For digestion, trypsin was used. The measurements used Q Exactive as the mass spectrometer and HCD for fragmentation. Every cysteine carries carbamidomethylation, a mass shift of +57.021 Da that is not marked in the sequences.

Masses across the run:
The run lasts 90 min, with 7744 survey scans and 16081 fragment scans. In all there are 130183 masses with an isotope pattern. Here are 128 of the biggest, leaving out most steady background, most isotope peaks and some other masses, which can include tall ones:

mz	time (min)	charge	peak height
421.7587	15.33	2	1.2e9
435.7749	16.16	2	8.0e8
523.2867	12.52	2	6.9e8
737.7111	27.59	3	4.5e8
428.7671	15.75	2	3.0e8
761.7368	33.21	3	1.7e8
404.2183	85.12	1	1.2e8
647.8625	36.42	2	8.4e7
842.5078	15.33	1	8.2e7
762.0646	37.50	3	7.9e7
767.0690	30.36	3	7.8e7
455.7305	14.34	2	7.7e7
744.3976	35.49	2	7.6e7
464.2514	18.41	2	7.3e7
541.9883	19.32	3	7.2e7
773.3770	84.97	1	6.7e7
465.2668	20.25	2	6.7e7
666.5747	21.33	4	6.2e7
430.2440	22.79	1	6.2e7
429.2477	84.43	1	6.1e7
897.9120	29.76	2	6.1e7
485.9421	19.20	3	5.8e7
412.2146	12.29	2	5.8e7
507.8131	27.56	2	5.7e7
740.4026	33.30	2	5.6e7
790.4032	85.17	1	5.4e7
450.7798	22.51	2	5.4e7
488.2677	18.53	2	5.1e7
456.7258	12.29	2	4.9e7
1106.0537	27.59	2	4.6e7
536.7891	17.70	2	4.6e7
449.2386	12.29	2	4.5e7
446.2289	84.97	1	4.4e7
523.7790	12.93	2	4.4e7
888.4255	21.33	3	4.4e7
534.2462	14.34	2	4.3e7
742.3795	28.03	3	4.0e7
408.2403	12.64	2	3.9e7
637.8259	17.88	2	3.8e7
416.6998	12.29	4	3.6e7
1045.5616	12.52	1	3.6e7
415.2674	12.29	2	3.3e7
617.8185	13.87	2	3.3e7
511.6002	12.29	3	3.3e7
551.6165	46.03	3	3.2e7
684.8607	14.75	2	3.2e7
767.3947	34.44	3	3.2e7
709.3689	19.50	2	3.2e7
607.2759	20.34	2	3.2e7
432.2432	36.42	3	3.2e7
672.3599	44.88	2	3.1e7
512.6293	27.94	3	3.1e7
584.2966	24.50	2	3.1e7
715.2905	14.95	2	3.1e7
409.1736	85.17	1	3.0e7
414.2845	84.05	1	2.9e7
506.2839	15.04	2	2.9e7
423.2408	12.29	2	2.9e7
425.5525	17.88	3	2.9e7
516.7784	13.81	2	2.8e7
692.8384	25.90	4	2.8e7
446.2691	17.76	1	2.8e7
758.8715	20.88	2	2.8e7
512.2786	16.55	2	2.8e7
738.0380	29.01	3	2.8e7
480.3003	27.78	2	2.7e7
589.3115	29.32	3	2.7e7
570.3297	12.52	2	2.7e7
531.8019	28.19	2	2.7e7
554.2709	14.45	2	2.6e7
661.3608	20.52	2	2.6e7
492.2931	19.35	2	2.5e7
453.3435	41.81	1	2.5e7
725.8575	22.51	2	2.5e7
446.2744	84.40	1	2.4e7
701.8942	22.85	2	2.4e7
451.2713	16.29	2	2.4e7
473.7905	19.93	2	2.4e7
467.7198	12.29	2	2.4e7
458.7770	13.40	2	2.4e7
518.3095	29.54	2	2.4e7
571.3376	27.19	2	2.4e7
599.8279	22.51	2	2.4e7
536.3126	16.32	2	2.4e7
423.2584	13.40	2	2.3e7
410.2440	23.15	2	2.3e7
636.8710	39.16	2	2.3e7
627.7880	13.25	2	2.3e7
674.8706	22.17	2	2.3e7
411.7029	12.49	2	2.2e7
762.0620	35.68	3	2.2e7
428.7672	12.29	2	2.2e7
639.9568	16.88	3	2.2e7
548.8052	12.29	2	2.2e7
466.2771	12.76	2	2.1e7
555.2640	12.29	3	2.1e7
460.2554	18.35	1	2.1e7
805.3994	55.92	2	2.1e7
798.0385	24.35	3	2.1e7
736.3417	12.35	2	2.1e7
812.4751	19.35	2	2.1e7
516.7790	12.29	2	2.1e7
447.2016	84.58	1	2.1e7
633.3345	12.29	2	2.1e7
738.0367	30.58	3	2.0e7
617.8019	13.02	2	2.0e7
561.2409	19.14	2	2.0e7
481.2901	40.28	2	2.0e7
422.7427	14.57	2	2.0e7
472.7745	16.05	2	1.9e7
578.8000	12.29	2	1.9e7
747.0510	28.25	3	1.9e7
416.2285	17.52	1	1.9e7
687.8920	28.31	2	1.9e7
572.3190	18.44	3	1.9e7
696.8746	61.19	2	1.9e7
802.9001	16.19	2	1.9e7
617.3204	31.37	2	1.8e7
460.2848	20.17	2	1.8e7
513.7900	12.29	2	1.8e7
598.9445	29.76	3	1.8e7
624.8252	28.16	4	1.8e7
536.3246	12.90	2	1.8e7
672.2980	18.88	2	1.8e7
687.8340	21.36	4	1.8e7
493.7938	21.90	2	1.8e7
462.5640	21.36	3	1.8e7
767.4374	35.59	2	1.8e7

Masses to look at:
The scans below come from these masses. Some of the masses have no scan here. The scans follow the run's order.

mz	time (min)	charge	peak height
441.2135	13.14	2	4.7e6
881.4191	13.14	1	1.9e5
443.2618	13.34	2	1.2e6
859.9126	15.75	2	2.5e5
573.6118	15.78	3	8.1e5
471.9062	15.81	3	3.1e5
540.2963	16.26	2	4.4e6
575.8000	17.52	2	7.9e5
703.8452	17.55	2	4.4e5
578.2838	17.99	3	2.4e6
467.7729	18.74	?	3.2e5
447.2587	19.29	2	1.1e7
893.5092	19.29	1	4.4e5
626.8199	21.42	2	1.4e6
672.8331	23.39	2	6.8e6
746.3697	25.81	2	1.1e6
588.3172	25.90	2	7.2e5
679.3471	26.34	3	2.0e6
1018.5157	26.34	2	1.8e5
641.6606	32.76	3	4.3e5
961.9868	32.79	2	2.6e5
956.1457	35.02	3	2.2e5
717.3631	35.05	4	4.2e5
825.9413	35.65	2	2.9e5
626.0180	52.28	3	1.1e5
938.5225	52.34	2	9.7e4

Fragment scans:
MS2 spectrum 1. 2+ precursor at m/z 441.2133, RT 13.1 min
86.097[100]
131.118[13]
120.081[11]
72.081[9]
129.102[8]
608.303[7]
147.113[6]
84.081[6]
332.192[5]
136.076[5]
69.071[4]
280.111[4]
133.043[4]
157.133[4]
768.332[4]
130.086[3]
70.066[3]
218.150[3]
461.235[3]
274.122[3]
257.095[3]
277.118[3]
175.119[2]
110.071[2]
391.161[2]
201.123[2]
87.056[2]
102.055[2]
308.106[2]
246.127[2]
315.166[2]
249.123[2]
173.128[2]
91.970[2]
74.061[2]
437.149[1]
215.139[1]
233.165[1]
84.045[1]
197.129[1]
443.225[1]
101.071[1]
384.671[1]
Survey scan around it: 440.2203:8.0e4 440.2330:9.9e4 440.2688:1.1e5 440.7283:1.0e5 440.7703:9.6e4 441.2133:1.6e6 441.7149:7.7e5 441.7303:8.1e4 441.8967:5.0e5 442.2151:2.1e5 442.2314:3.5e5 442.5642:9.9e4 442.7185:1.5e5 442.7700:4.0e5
Peak annotations: 147.113: y1 +K, 218.150: y2 +A, 332.192: y3 +N, 461.235: y4 +E, 608.303: y5 +F, 768.332: y6 +C, 384.671: y6(2+), 274.122: b2 +IC, 129.102: y1-18, 130.086: y1-17, 201.123: y2-17, 315.166: y3-17, 443.225: y4-18, 246.127: a2, 249.123: FE-28 internal, 277.118: FE internal, 280.111: CF-28 internal, 308.106: CF internal, 391.161: FEN internal, 437.149: CFE internal, 84.045: immonium E-18, 84.081: immonium K-17, 86.097: immonium L/I, 87.056: immonium N, 102.055: immonium E, 120.081: immonium F, 133.043: immonium C(cam)
Likeliest peptide: ICFENAK [99%]

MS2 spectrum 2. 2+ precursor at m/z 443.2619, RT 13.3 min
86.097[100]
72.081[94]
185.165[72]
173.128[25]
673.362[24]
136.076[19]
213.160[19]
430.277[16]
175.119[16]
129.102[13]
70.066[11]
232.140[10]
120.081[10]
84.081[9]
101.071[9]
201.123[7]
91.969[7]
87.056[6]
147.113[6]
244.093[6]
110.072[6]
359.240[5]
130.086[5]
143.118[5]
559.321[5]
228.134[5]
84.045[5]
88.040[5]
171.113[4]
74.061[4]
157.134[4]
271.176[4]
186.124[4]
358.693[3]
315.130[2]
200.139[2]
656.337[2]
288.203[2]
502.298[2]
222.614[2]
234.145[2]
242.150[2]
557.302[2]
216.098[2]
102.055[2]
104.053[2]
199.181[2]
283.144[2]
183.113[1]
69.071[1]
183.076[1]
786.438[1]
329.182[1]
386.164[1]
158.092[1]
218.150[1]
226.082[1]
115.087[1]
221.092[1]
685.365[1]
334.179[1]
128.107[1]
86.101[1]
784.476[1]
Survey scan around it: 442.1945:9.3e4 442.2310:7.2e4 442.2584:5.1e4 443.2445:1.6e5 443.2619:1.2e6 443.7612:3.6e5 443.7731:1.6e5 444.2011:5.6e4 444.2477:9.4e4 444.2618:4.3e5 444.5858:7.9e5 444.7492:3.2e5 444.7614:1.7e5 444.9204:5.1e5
Peak annotations: 175.119: y1 +R, 288.203: y2 +I, 359.240: y3 +A, 430.277: y4 +A, 559.321: y5 +E, 673.362: y6 +N, 213.160: b2 +VL, 158.092: y1-17, 271.176: y2-17, 656.337: y6-17, 185.165: a2, 200.139: LN-28 internal, 216.098: NE-28 internal, 226.082: NE-18 internal, 228.134: LN internal, 244.093: NE internal, 315.130: NEA internal, 386.164: NEAA internal, 72.081: immonium V, 84.045: immonium E-18, 86.097: immonium L/I, 87.056: immonium N, 102.055: immonium E
Likeliest peptide: VLNEAAIR [99%]

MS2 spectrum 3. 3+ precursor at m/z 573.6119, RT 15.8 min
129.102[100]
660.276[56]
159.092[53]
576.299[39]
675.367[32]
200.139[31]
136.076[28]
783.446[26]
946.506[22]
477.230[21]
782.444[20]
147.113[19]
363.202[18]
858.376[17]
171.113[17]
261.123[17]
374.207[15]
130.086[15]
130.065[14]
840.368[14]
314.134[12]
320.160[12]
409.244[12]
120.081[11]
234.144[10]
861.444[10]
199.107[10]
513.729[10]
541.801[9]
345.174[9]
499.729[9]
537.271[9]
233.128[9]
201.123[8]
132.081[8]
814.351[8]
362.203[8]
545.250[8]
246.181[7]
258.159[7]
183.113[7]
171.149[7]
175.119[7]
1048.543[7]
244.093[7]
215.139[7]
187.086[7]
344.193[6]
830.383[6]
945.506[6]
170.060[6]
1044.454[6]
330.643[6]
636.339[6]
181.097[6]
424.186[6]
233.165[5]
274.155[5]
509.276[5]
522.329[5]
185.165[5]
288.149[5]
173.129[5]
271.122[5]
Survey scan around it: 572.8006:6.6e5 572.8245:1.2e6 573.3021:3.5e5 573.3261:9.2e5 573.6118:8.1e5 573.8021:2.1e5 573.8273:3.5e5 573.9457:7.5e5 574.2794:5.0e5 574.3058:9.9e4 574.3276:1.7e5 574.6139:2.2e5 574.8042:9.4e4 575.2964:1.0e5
Peak annotations: 147.113: y1 +K, 234.144: y2 +S, 362.203: y3 +Q, 477.230: y4 +D, 576.299: y5 +V, 675.367: y6 +V, 861.444: y7 +W, 288.149: b2 +MR, 545.250: b4 +QE, 660.276: b5 +D, 330.643: b5(2+), 858.376: b7 +PT, 1044.454: b8 +W, 129.102: y1-18, 130.086: y1-17, 344.193: y3-18, 345.174: y3-17, 271.122: b2-17, 840.368: b7-18, 513.729: b8-18(2+), 830.383: a7, 314.134: DPT internal, 159.092: immonium W
Likeliest peptide: MRQEDPTWVVDQSK [99%]

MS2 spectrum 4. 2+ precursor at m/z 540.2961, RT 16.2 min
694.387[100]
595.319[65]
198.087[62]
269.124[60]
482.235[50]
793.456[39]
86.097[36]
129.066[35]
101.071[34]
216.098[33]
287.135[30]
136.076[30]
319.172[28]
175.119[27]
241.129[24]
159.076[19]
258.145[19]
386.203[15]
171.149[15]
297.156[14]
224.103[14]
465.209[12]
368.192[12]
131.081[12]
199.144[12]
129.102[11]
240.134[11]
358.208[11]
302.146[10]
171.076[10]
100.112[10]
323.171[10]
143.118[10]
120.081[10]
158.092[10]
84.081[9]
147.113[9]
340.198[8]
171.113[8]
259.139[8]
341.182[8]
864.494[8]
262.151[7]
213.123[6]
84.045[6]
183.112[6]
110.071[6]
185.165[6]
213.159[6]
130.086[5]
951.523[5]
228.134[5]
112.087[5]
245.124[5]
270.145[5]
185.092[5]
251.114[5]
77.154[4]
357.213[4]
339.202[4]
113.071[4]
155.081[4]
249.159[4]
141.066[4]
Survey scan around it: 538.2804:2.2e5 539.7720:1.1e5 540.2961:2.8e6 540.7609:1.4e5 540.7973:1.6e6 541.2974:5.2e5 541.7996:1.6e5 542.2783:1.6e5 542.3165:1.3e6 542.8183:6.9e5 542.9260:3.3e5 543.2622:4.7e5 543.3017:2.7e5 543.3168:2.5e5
Peak annotations: 175.119: y1 +R, 262.151: y2 +S, 319.172: y3 +G, 482.235: y4 +Y, 595.319: y5 +L, 694.387: y6 +V, 793.456: y7 +V, 864.494: y8 +A, 951.523: y9 +S, 129.066: b2 +GA, 216.098: b3 +S, 287.135: b4 +A, 386.203: b5 +V, 158.092: y1-17, 245.124: y2-17, 302.146: y3-17, 465.209: y4-17, 198.087: b3-18, 269.124: b4-18, 368.192: b5-18, 101.071: a2, 259.139: a4, 358.208: a5, 131.081: AS-28 internal, 141.066: AS-18 internal, 143.118: AV-28 internal, 159.076: AS internal, 171.113: AV internal, 171.149: VV-28 internal, 185.165: VL-28 internal, 199.144: VV internal, 213.159: VL internal, 240.134: SAV-18 internal, 258.145: SAV internal, 357.213: SAVV internal, 86.097: immonium L/I, 112.087: immonium R-17, 136.076: immonium Y
Likeliest peptide: GASAVVLYGSR [99%]

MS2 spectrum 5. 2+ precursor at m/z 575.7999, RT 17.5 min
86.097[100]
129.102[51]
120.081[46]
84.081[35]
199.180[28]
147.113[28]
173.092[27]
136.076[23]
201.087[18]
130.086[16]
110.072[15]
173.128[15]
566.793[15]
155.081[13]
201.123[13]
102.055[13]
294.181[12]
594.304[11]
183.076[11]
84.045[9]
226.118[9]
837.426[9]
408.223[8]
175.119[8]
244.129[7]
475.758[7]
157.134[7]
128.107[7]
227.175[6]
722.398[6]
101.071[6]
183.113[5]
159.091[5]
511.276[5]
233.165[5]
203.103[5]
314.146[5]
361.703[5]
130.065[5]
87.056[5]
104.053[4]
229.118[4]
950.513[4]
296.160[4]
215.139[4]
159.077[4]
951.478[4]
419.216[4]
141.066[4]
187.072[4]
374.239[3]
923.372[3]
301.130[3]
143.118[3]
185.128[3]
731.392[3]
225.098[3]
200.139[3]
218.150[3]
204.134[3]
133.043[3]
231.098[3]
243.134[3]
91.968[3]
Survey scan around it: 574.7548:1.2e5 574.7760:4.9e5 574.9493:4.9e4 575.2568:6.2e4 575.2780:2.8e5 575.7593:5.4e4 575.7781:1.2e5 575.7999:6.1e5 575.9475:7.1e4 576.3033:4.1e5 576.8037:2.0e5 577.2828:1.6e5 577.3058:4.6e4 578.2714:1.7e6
Peak annotations: 147.113: y1 +K, 294.181: y2 +F, 408.223: y3 +N, 594.304: y4 +W, 722.398: y5 +K, 361.703: y5(2+), 837.426: y6 +D, 419.216: y6(2+), 950.513: y7 +L, 475.758: y7(2+), 511.276: y8(2+) +A, 201.087: b2 +EA, 129.102: y1-18, 130.086: y1-17, 183.076: b2-18, 296.160: b3-18, 102.055: a1, 173.092: a2, 566.793: precursor-18(2+), 157.134: AL-28 internal, 185.128: AL internal, 201.123: LD-28 internal, 229.118: LD internal, 244.129: DK internal, 301.130: WN internal, 84.045: immonium E-18, 84.081: immonium K-17, 86.097: immonium L/I, 87.056: immonium N, 120.081: immonium F, 159.091: immonium W
Likeliest peptide: EALDKWNFK [99%]

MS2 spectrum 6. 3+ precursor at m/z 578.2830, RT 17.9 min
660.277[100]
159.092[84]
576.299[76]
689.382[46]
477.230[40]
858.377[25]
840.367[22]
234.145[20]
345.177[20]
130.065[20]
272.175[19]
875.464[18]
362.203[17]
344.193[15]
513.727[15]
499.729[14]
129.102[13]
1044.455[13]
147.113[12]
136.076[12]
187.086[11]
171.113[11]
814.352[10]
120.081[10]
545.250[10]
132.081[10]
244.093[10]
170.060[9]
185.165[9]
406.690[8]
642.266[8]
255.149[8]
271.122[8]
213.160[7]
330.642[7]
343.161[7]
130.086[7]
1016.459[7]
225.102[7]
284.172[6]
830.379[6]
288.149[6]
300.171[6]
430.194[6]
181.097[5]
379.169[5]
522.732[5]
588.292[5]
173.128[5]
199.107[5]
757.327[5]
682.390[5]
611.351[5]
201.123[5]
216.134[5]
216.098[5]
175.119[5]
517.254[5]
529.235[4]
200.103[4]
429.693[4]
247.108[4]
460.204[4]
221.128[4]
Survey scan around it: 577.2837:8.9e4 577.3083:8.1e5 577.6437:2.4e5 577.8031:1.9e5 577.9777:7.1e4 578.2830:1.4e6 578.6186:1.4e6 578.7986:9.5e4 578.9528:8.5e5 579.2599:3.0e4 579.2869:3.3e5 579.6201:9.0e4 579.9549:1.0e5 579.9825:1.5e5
Peak annotations: no assignments
Likeliest peptide: unidentified

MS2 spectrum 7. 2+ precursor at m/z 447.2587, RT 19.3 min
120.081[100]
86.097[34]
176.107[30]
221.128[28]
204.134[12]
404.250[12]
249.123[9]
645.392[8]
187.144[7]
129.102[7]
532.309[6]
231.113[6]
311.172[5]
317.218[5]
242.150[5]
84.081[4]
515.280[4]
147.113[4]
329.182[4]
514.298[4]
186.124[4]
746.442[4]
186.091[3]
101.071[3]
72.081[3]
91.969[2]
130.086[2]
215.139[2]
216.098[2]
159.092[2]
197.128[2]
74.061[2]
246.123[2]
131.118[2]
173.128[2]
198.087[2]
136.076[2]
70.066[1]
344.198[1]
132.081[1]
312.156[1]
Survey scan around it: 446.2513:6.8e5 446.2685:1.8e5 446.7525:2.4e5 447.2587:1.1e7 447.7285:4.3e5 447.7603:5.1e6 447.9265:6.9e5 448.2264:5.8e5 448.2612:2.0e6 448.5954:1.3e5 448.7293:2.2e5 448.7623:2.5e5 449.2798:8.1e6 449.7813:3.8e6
Peak annotations: 147.113: y1 +K, 204.134: y2 +G, 317.218: y3 +L, 404.250: y4 +S, 532.309: y5 +Q, 645.392: y6 +I, 746.442: y7 +T, 249.123: b2 +FT, 129.102: y1-18, 130.086: y1-17, 186.124: y2-18, 514.298: y5-18, 515.280: y5-17, 231.113: b2-18, 344.198: b3-18, 221.128: a2, 187.144: TI-28 internal, 197.128: TI-18 internal, 198.087: QS-18 internal, 215.139: TI internal, 216.098: QS internal, 242.150: IQ internal, 311.172: IQS-18 internal, 329.182: IQS internal, 74.061: immonium T, 84.081: immonium K-17, 86.097: immonium L/I, 101.071: immonium Q, 120.081: immonium F
Likeliest peptide: FTIQSLGK [99%]

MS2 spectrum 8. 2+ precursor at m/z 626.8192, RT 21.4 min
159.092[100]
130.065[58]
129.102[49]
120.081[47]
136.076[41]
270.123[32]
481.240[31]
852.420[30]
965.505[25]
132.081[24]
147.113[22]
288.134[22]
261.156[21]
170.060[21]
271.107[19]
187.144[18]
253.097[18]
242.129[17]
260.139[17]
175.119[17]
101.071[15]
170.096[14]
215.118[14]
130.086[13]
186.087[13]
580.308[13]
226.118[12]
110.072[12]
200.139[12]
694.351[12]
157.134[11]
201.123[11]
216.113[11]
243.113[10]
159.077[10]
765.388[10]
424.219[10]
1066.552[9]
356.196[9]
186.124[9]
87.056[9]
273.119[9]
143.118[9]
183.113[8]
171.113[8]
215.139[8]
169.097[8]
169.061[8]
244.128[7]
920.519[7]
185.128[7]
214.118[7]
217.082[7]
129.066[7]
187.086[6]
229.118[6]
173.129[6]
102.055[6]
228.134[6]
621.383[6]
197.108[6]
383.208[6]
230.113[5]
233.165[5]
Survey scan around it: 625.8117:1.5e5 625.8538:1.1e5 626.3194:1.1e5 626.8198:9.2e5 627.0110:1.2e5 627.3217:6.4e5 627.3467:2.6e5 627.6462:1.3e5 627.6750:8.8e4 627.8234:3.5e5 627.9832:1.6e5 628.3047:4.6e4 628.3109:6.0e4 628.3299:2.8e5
Peak annotations: 147.113: y1 +K, 261.156: y2 +N, 424.219: y3 +Y, 481.240: y4 +G, 580.308: y5 +V, 694.351: y6 +N, 765.388: y7 +A, 852.420: y8 +S, 965.505: y9 +L, 1066.552: y10 +T, 288.134: b2 +WT, 129.102: y1-18, 130.086: y1-17, 244.128: y2-17, 270.123: b2-18, 383.208: b3-18, 260.139: a2, 159.077: SA internal, 173.129: LS-28 internal, 183.113: LS-18 internal, 186.087: AN internal, 186.124: NV-28 internal, 187.144: TL-28 internal, 201.123: LS internal, 214.118: NV internal, 215.139: TL internal, 273.119: SAN internal, 87.056: immonium N, 136.076: immonium Y, 159.092: immonium W
Likeliest peptide: WTLSANVGYNK [99%]

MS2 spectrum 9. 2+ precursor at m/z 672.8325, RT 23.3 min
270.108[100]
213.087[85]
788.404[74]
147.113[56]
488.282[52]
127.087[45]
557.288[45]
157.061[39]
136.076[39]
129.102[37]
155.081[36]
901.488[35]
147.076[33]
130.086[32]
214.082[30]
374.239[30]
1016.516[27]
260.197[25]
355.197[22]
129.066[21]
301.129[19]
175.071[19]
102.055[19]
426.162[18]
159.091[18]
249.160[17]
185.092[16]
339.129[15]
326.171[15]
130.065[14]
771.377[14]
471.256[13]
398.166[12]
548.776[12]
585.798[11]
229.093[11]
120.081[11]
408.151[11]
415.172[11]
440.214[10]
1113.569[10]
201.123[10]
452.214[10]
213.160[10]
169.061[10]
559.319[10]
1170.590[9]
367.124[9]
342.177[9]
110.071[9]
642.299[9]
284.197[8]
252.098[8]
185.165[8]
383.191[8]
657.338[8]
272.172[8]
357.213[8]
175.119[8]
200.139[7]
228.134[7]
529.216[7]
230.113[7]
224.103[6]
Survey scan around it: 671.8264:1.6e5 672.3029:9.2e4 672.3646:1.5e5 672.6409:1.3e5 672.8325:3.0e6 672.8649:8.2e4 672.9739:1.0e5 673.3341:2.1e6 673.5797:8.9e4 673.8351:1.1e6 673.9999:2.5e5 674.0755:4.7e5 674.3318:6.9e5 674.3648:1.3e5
Peak annotations: 147.113: y1 +K, 260.197: y2 +L, 374.239: y3 +N, 488.282: y4 +N, 788.404: y6 +NW, 901.488: y7 +L, 1016.516: y8 +D, 1113.569: y9 +P, 557.288: y9(2+), 1170.590: y10 +G, 585.798: y10(2+), 175.071: b2 +SS, 129.102: y1-18, 130.086: y1-17, 357.213: y3-17, 471.256: y4-17, 657.338: y5-17, 771.377: y6-17, 548.776: y9-17(2+), 157.061: b2-18, 214.082: b3-18, 426.162: b5-18, 147.076: a2, 127.087: GP-28 internal, 155.081: GP internal, 185.092: PD-28 internal, 200.139: LN-28 internal, 213.087: PD internal, 228.134: LN internal, 229.093: NN internal, 270.108: GPD internal, 301.129: NW internal, 326.171: PDL internal, 342.177: NNL internal, 383.191: GPDL internal, 415.172: NWN internal, 440.214: PDLN internal, 529.216: NWNN internal, 159.091: immonium W
Likeliest peptide: SSGPDLNWNNLK [99%]

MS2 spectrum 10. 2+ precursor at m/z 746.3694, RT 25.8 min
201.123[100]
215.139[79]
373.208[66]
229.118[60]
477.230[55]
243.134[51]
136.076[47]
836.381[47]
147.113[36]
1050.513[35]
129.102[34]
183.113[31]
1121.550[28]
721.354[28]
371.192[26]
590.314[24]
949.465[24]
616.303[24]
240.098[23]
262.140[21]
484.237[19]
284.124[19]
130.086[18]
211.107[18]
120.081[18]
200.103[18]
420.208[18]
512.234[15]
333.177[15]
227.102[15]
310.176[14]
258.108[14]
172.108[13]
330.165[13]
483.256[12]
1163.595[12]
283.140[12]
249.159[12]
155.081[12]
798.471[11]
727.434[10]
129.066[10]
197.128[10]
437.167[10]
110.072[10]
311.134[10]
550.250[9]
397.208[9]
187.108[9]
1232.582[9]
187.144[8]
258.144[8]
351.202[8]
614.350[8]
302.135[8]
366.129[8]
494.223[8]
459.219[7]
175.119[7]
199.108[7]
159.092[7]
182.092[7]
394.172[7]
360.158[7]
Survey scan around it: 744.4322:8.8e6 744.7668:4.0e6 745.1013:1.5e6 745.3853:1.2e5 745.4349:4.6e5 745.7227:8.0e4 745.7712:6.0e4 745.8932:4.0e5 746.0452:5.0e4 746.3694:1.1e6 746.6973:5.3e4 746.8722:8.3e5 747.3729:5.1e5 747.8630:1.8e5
Peak annotations: 147.113: y1 +K, 262.140: y2 +D, 333.177: y3 +A, 420.208: y4 +S, 477.230: y5 +G, 590.314: y6 +L, 721.354: y7 +M, 836.381: y8 +D, 949.465: y9 +L, 1050.513: y10 +T, 1121.550: y11 +A, 243.134: b2 +LE, 371.192: b3 +Q, 129.102: y1-18, 130.086: y1-17, 459.219: y5-18, 1232.582: y12-17, 616.303: y12-18(2+), 215.139: a2, 172.108: QA-28 internal, 200.103: QA internal, 201.123: LD-28 internal, 229.118: LD internal, 240.098: EQ-18 internal, 258.108: EQ internal, 258.144: LGS internal, 330.165: TLD internal, 360.158: LDM internal
Likeliest peptide: LEQATLDMLGSADK [90%]

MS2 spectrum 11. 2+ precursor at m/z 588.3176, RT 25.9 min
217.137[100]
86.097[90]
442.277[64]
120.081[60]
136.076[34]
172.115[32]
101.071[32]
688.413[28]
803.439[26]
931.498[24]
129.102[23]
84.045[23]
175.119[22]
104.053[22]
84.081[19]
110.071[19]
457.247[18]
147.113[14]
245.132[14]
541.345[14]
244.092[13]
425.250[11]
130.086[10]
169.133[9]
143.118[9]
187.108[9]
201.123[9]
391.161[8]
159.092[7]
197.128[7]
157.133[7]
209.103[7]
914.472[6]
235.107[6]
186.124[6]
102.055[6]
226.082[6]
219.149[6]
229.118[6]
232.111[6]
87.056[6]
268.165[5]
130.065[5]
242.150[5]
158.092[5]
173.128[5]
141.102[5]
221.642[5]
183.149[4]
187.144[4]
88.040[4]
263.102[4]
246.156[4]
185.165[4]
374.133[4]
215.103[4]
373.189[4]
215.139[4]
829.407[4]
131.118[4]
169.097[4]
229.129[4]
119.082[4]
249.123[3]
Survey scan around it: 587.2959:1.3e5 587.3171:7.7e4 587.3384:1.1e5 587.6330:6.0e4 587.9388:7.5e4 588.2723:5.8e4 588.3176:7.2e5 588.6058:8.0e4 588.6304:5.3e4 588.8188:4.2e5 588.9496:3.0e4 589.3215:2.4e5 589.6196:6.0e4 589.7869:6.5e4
Peak annotations: 175.119: y1 +R, 246.156: y2 +A, 442.277: y4 +PV, 541.345: y5 +V, 688.413: y6 +F, 803.439: y7 +D, 931.498: y8 +Q, 245.132: b2 +MI, 373.189: b3 +Q, 158.092: y1-17, 229.129: y2-17, 425.250: y4-17, 914.472: y8-17, 457.247: y8-18(2+), 217.137: a2, 169.133: VP-28 internal, 197.128: VP internal, 235.107: DF-28 internal, 242.150: IQ internal, 244.092: QD internal, 263.102: DF internal, 268.165: PVA internal, 391.161: QDF internal, 84.045: immonium Q-17, 86.097: immonium L/I, 88.040: immonium D, 101.071: immonium Q, 104.053: immonium M, 120.081: immonium F
Likeliest peptide: MIQDFVPVAR [99%]

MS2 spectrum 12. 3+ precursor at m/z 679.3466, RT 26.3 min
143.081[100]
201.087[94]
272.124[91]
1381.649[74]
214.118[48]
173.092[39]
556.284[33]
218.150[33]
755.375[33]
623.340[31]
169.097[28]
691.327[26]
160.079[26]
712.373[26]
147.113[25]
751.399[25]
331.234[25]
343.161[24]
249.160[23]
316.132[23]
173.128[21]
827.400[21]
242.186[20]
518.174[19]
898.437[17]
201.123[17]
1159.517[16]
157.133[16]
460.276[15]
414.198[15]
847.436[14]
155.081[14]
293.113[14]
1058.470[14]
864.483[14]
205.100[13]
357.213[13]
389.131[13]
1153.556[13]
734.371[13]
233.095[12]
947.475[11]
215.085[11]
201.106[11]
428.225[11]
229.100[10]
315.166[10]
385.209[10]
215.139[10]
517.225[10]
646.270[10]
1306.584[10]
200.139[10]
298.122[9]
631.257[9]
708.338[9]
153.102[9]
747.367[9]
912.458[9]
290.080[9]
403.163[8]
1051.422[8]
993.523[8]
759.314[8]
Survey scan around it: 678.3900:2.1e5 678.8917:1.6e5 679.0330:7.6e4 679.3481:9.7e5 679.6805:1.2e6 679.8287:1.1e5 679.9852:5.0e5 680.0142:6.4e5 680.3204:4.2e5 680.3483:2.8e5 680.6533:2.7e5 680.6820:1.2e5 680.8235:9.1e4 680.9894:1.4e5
Peak annotations: 147.113: y1 +K, 218.150: y2 +A, 331.234: y3 +L, 460.276: y4 +E, 623.340: y5 +Y, 751.399: y6 +Q, 864.483: y7 +L, 993.523: y8 +E, 1153.556: y9 +C, 1381.649: y11 +PM, 691.327: y11(2+), 755.375: y12(2+) +K, 847.436: y14(2+) +AI, 947.475: y16(2+) +AE, 143.081: b2 +AA, 214.118: b3 +A, 343.161: b4 +E, 414.198: b5 +A, 200.139: y2-18, 201.123: y2-17, 734.371: y6-17, 315.166: a4, 173.092: AE-28 internal, 201.087: AE internal, 201.106: PM-28 internal, 229.100: PM internal, 242.186: IK internal, 272.124: AAE internal, 290.080: CE internal, 293.113: YE internal, 385.209: AEAI internal, 389.131: PMC internal, 403.163: CEL internal, 517.225: KPMC internal, 518.174: PMCE internal, 631.257: PMCEL internal, 759.314: PMCELQ internal
Likeliest peptide: AAAEAIKPMCELQYELAK [99%]

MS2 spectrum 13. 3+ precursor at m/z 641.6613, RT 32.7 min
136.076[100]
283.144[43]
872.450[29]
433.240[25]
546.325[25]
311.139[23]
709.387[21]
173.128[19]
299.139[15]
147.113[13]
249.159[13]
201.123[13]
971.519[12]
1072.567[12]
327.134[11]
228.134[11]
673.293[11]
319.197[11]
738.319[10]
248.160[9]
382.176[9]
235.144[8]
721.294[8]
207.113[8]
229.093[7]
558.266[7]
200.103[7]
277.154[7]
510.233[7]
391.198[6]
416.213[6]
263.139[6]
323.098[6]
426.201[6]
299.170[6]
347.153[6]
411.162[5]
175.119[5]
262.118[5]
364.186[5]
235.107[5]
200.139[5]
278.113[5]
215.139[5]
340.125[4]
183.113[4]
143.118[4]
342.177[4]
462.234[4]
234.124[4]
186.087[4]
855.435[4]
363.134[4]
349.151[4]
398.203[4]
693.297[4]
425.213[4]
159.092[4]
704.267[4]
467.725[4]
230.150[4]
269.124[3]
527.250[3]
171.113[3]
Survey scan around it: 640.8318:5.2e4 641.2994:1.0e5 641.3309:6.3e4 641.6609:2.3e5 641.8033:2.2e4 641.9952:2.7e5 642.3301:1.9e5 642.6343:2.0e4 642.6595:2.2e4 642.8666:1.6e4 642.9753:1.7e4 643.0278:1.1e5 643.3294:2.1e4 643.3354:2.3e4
Peak annotations: 147.113: y1 +K, 248.160: y2 +T, 319.197: y3 +A, 433.240: y4 +N, 546.325: y5 +I, 709.387: y6 +Y, 872.450: y7 +Y, 971.519: y8 +V, 1072.567: y9 +T, 311.139: b2 +YF, 382.176: b3 +A, 510.233: b4 +Q, 738.319: b6 +NN, 230.150: y2-18, 416.213: y4-17, 721.294: b6-17, 283.144: a2, 173.128: TV-28 internal, 183.113: TV-18 internal, 186.087: NA internal, 200.103: AQ internal, 200.139: NI-28 internal, 201.123: TV internal, 215.139: IT internal, 228.134: NI internal, 229.093: NN internal, 235.144: VY-28 internal, 249.159: YI-28 internal, 263.139: VY internal, 277.154: YI internal, 299.139: YY-28 internal, 299.170: INA internal, 327.134: YY internal, 342.177: NNI internal, 364.186: TVY internal, 391.198: YIN internal, 426.201: VYY internal, 462.234: YINA internal, 527.250: TVYY internal, 136.076: immonium Y
Likeliest peptide: YFAQNNITVYYINATK [99%]

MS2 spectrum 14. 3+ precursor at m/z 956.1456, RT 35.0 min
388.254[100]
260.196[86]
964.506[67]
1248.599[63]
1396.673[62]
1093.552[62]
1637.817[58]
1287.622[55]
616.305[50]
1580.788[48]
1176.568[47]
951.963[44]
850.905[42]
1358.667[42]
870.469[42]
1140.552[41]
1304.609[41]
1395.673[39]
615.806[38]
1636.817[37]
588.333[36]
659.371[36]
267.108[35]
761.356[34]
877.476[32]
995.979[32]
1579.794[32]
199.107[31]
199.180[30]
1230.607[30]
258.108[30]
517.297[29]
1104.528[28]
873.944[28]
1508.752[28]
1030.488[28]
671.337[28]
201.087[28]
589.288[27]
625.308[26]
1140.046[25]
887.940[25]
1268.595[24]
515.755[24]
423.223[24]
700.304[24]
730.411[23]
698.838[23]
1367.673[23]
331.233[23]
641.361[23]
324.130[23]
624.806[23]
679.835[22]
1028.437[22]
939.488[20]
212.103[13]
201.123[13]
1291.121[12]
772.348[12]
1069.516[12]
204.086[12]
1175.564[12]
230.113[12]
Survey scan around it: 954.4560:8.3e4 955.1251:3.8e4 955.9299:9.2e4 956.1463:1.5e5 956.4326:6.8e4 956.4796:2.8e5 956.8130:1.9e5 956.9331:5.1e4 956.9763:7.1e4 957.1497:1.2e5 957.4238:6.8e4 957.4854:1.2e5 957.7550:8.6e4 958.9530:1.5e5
Peak annotations: 260.196: y2 +IK, 331.233: y3 +A, 388.254: y4 +G, 517.297: y5 +E, 588.333: y6 +A, 659.371: y7 +A, 730.411: y8 +A, 877.476: y9 +F, 964.506: y10 +S, 1093.552: y11 +E, 1230.607: y12 +H, 615.806: y12(2+), 1287.622: y13 +G, 1358.667: y14 +A, 679.835: y14(2+), 641.361: b5, 870.469: b7 +TQ, 1030.488: b8 +C, 515.755: b8(2+), 589.288: b9(2+) +F, 1248.599: b10 +A, 624.806: b10(2+), 1395.673: b11 +F, 1508.752: b12 +L, 1579.794: b13 +A, 1636.817: b14 +G, 951.963: b16(2+) +HE, 1104.528: b19(2+) +SFA, 1140.046: b20(2+) +A, 1175.564: b21(2+) +A, 1268.595: b23(2+) +EG, 199.180: a2, 1367.673: a11, 201.087: AE internal, 212.103: TQ-18 internal, 230.113: TQ internal, 258.108: AEG internal, 267.108: HE internal, 324.130: GHE internal, 616.305: y12(2+) isotope, 625.308: b10(2+) isotope, 1140.552: b20(2+) isotope, 1396.673: b11 isotope, 1580.788: b13 isotope, 1637.817: b14 isotope
Likeliest peptide: LLREETQCFAFLAGHESFAAAEGAIK [99%]

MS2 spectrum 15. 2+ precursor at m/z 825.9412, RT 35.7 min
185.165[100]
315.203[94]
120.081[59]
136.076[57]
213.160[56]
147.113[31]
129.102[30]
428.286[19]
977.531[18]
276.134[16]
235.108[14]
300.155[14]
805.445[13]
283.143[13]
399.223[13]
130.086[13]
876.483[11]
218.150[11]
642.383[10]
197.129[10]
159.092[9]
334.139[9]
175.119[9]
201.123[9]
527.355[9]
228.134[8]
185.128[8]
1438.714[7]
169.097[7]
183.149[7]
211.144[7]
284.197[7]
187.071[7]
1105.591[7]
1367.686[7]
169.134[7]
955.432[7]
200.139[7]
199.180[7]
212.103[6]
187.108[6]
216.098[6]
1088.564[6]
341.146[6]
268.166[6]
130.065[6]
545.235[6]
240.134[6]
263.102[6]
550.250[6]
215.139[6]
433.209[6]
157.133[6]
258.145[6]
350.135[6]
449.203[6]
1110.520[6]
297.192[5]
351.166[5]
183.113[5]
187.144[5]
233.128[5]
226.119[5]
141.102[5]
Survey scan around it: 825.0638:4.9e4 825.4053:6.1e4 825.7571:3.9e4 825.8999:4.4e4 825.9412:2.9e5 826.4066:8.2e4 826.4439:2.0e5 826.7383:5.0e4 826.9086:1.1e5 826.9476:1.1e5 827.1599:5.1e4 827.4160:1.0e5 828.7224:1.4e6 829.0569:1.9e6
Peak annotations: 147.113: y1 +K, 218.150: y2 +A, 315.203: y3 +P, 428.286: y4 +L, 527.355: y5 +V, 642.383: y6 +D, 805.445: y7 +Y, 876.483: y8 +A, 977.531: y9 +T, 1105.591: y10 +Q, 1367.686: y12 +DF, 1438.714: y13 +A, 213.160: b2 +VI, 284.197: b3 +A, 399.223: b4 +D, 129.102: y1-18, 130.086: y1-17, 200.139: y2-18, 201.123: y2-17, 297.192: y3-18, 1088.564: y10-17, 185.165: a2, 141.102: PA-28 internal, 157.133: IA-28 internal, 169.097: PA internal, 183.149: LP-28 internal, 185.128: IA internal, 187.071: AD internal, 211.144: LP internal, 235.108: AY internal, 263.102: DF internal, 276.134: FQ internal, 300.155: IAD internal, 334.139: ADF internal, 350.135: AYD internal, 449.203: AYDV internal, 120.081: immonium F, 136.076: immonium Y
Likeliest peptide: VIADFQTAYDVLPAK [99%]

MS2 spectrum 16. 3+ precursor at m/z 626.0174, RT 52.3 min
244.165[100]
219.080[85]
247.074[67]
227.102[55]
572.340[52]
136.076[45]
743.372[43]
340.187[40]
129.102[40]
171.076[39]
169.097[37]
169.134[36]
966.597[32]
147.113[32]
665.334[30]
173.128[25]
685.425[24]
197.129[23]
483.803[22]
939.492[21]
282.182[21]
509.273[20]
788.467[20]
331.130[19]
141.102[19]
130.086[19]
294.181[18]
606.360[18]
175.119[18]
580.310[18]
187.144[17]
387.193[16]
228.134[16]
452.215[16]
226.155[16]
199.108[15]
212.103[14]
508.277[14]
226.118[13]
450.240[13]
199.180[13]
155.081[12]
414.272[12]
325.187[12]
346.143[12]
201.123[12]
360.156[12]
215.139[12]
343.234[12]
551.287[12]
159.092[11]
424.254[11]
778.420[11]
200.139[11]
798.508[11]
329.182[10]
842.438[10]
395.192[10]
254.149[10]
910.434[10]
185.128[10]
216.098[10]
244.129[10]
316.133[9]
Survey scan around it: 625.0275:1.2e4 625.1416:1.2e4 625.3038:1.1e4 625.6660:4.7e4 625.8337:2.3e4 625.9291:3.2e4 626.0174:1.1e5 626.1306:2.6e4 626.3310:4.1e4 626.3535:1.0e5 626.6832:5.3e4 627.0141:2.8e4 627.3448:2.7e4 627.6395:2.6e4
Peak annotations: 147.113: y1 +K, 244.165: y2 +P, 343.234: y3 +V, 414.272: y4 +A, 572.340: y6 +GT, 685.425: y7 +L, 798.508: y8 +L, 966.597: y10 +PA, 483.803: y10(2+), 247.074: b2 +DM, 346.143: b3 +V, 910.434: b9, 129.102: y1-18, 130.086: y1-17, 226.155: y2-18, 219.080: a2, 226.118: GPA internal, 254.149: VGP internal, 282.182: LPA internal, 325.187: VGPA internal, 329.182: GTAV internal, 340.187: PEL internal, 395.192: PAPE internal, 508.277: PAPEL internal
Likeliest peptide: DMVGPAPELPALLGTAVPK [99%]

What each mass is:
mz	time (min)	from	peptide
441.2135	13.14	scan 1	ICFENAK
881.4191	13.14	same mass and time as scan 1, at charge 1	ICFENAK
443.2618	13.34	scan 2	VLNEAAIR
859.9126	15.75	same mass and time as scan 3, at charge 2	MRQEDPTWVVDQSK
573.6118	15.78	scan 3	MRQEDPTWVVDQSK
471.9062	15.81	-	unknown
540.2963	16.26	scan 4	GASAVVLYGSR
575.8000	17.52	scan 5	EALDKWNFK
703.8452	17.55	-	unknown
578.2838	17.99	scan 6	unknown
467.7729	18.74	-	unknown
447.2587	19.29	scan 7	FTIQSLGK
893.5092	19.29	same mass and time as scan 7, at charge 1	FTIQSLGK
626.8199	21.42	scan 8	WTLSANVGYNK
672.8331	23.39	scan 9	SSGPDLNWNNLK
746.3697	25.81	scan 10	LEQATLDMLGSADK
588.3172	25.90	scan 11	MIQDFVPVAR
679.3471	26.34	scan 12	AAAEAIKPMCELQYELAK
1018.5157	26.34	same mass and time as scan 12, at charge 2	AAAEAIKPMCELQYELAK
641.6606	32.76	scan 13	YFAQNNITVYYINATK
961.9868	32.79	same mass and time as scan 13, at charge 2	YFAQNNITVYYINATK
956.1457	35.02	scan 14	LLREETQCFAFLAGHESFAAAEGAIK
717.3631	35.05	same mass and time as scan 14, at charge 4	LLREETQCFAFLAGHESFAAAEGAIK
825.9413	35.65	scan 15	VIADFQTAYDVLPAK
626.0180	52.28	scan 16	DMVGPAPELPALLGTAVPK
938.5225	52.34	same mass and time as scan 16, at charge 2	DMVGPAPELPALLGTAVPK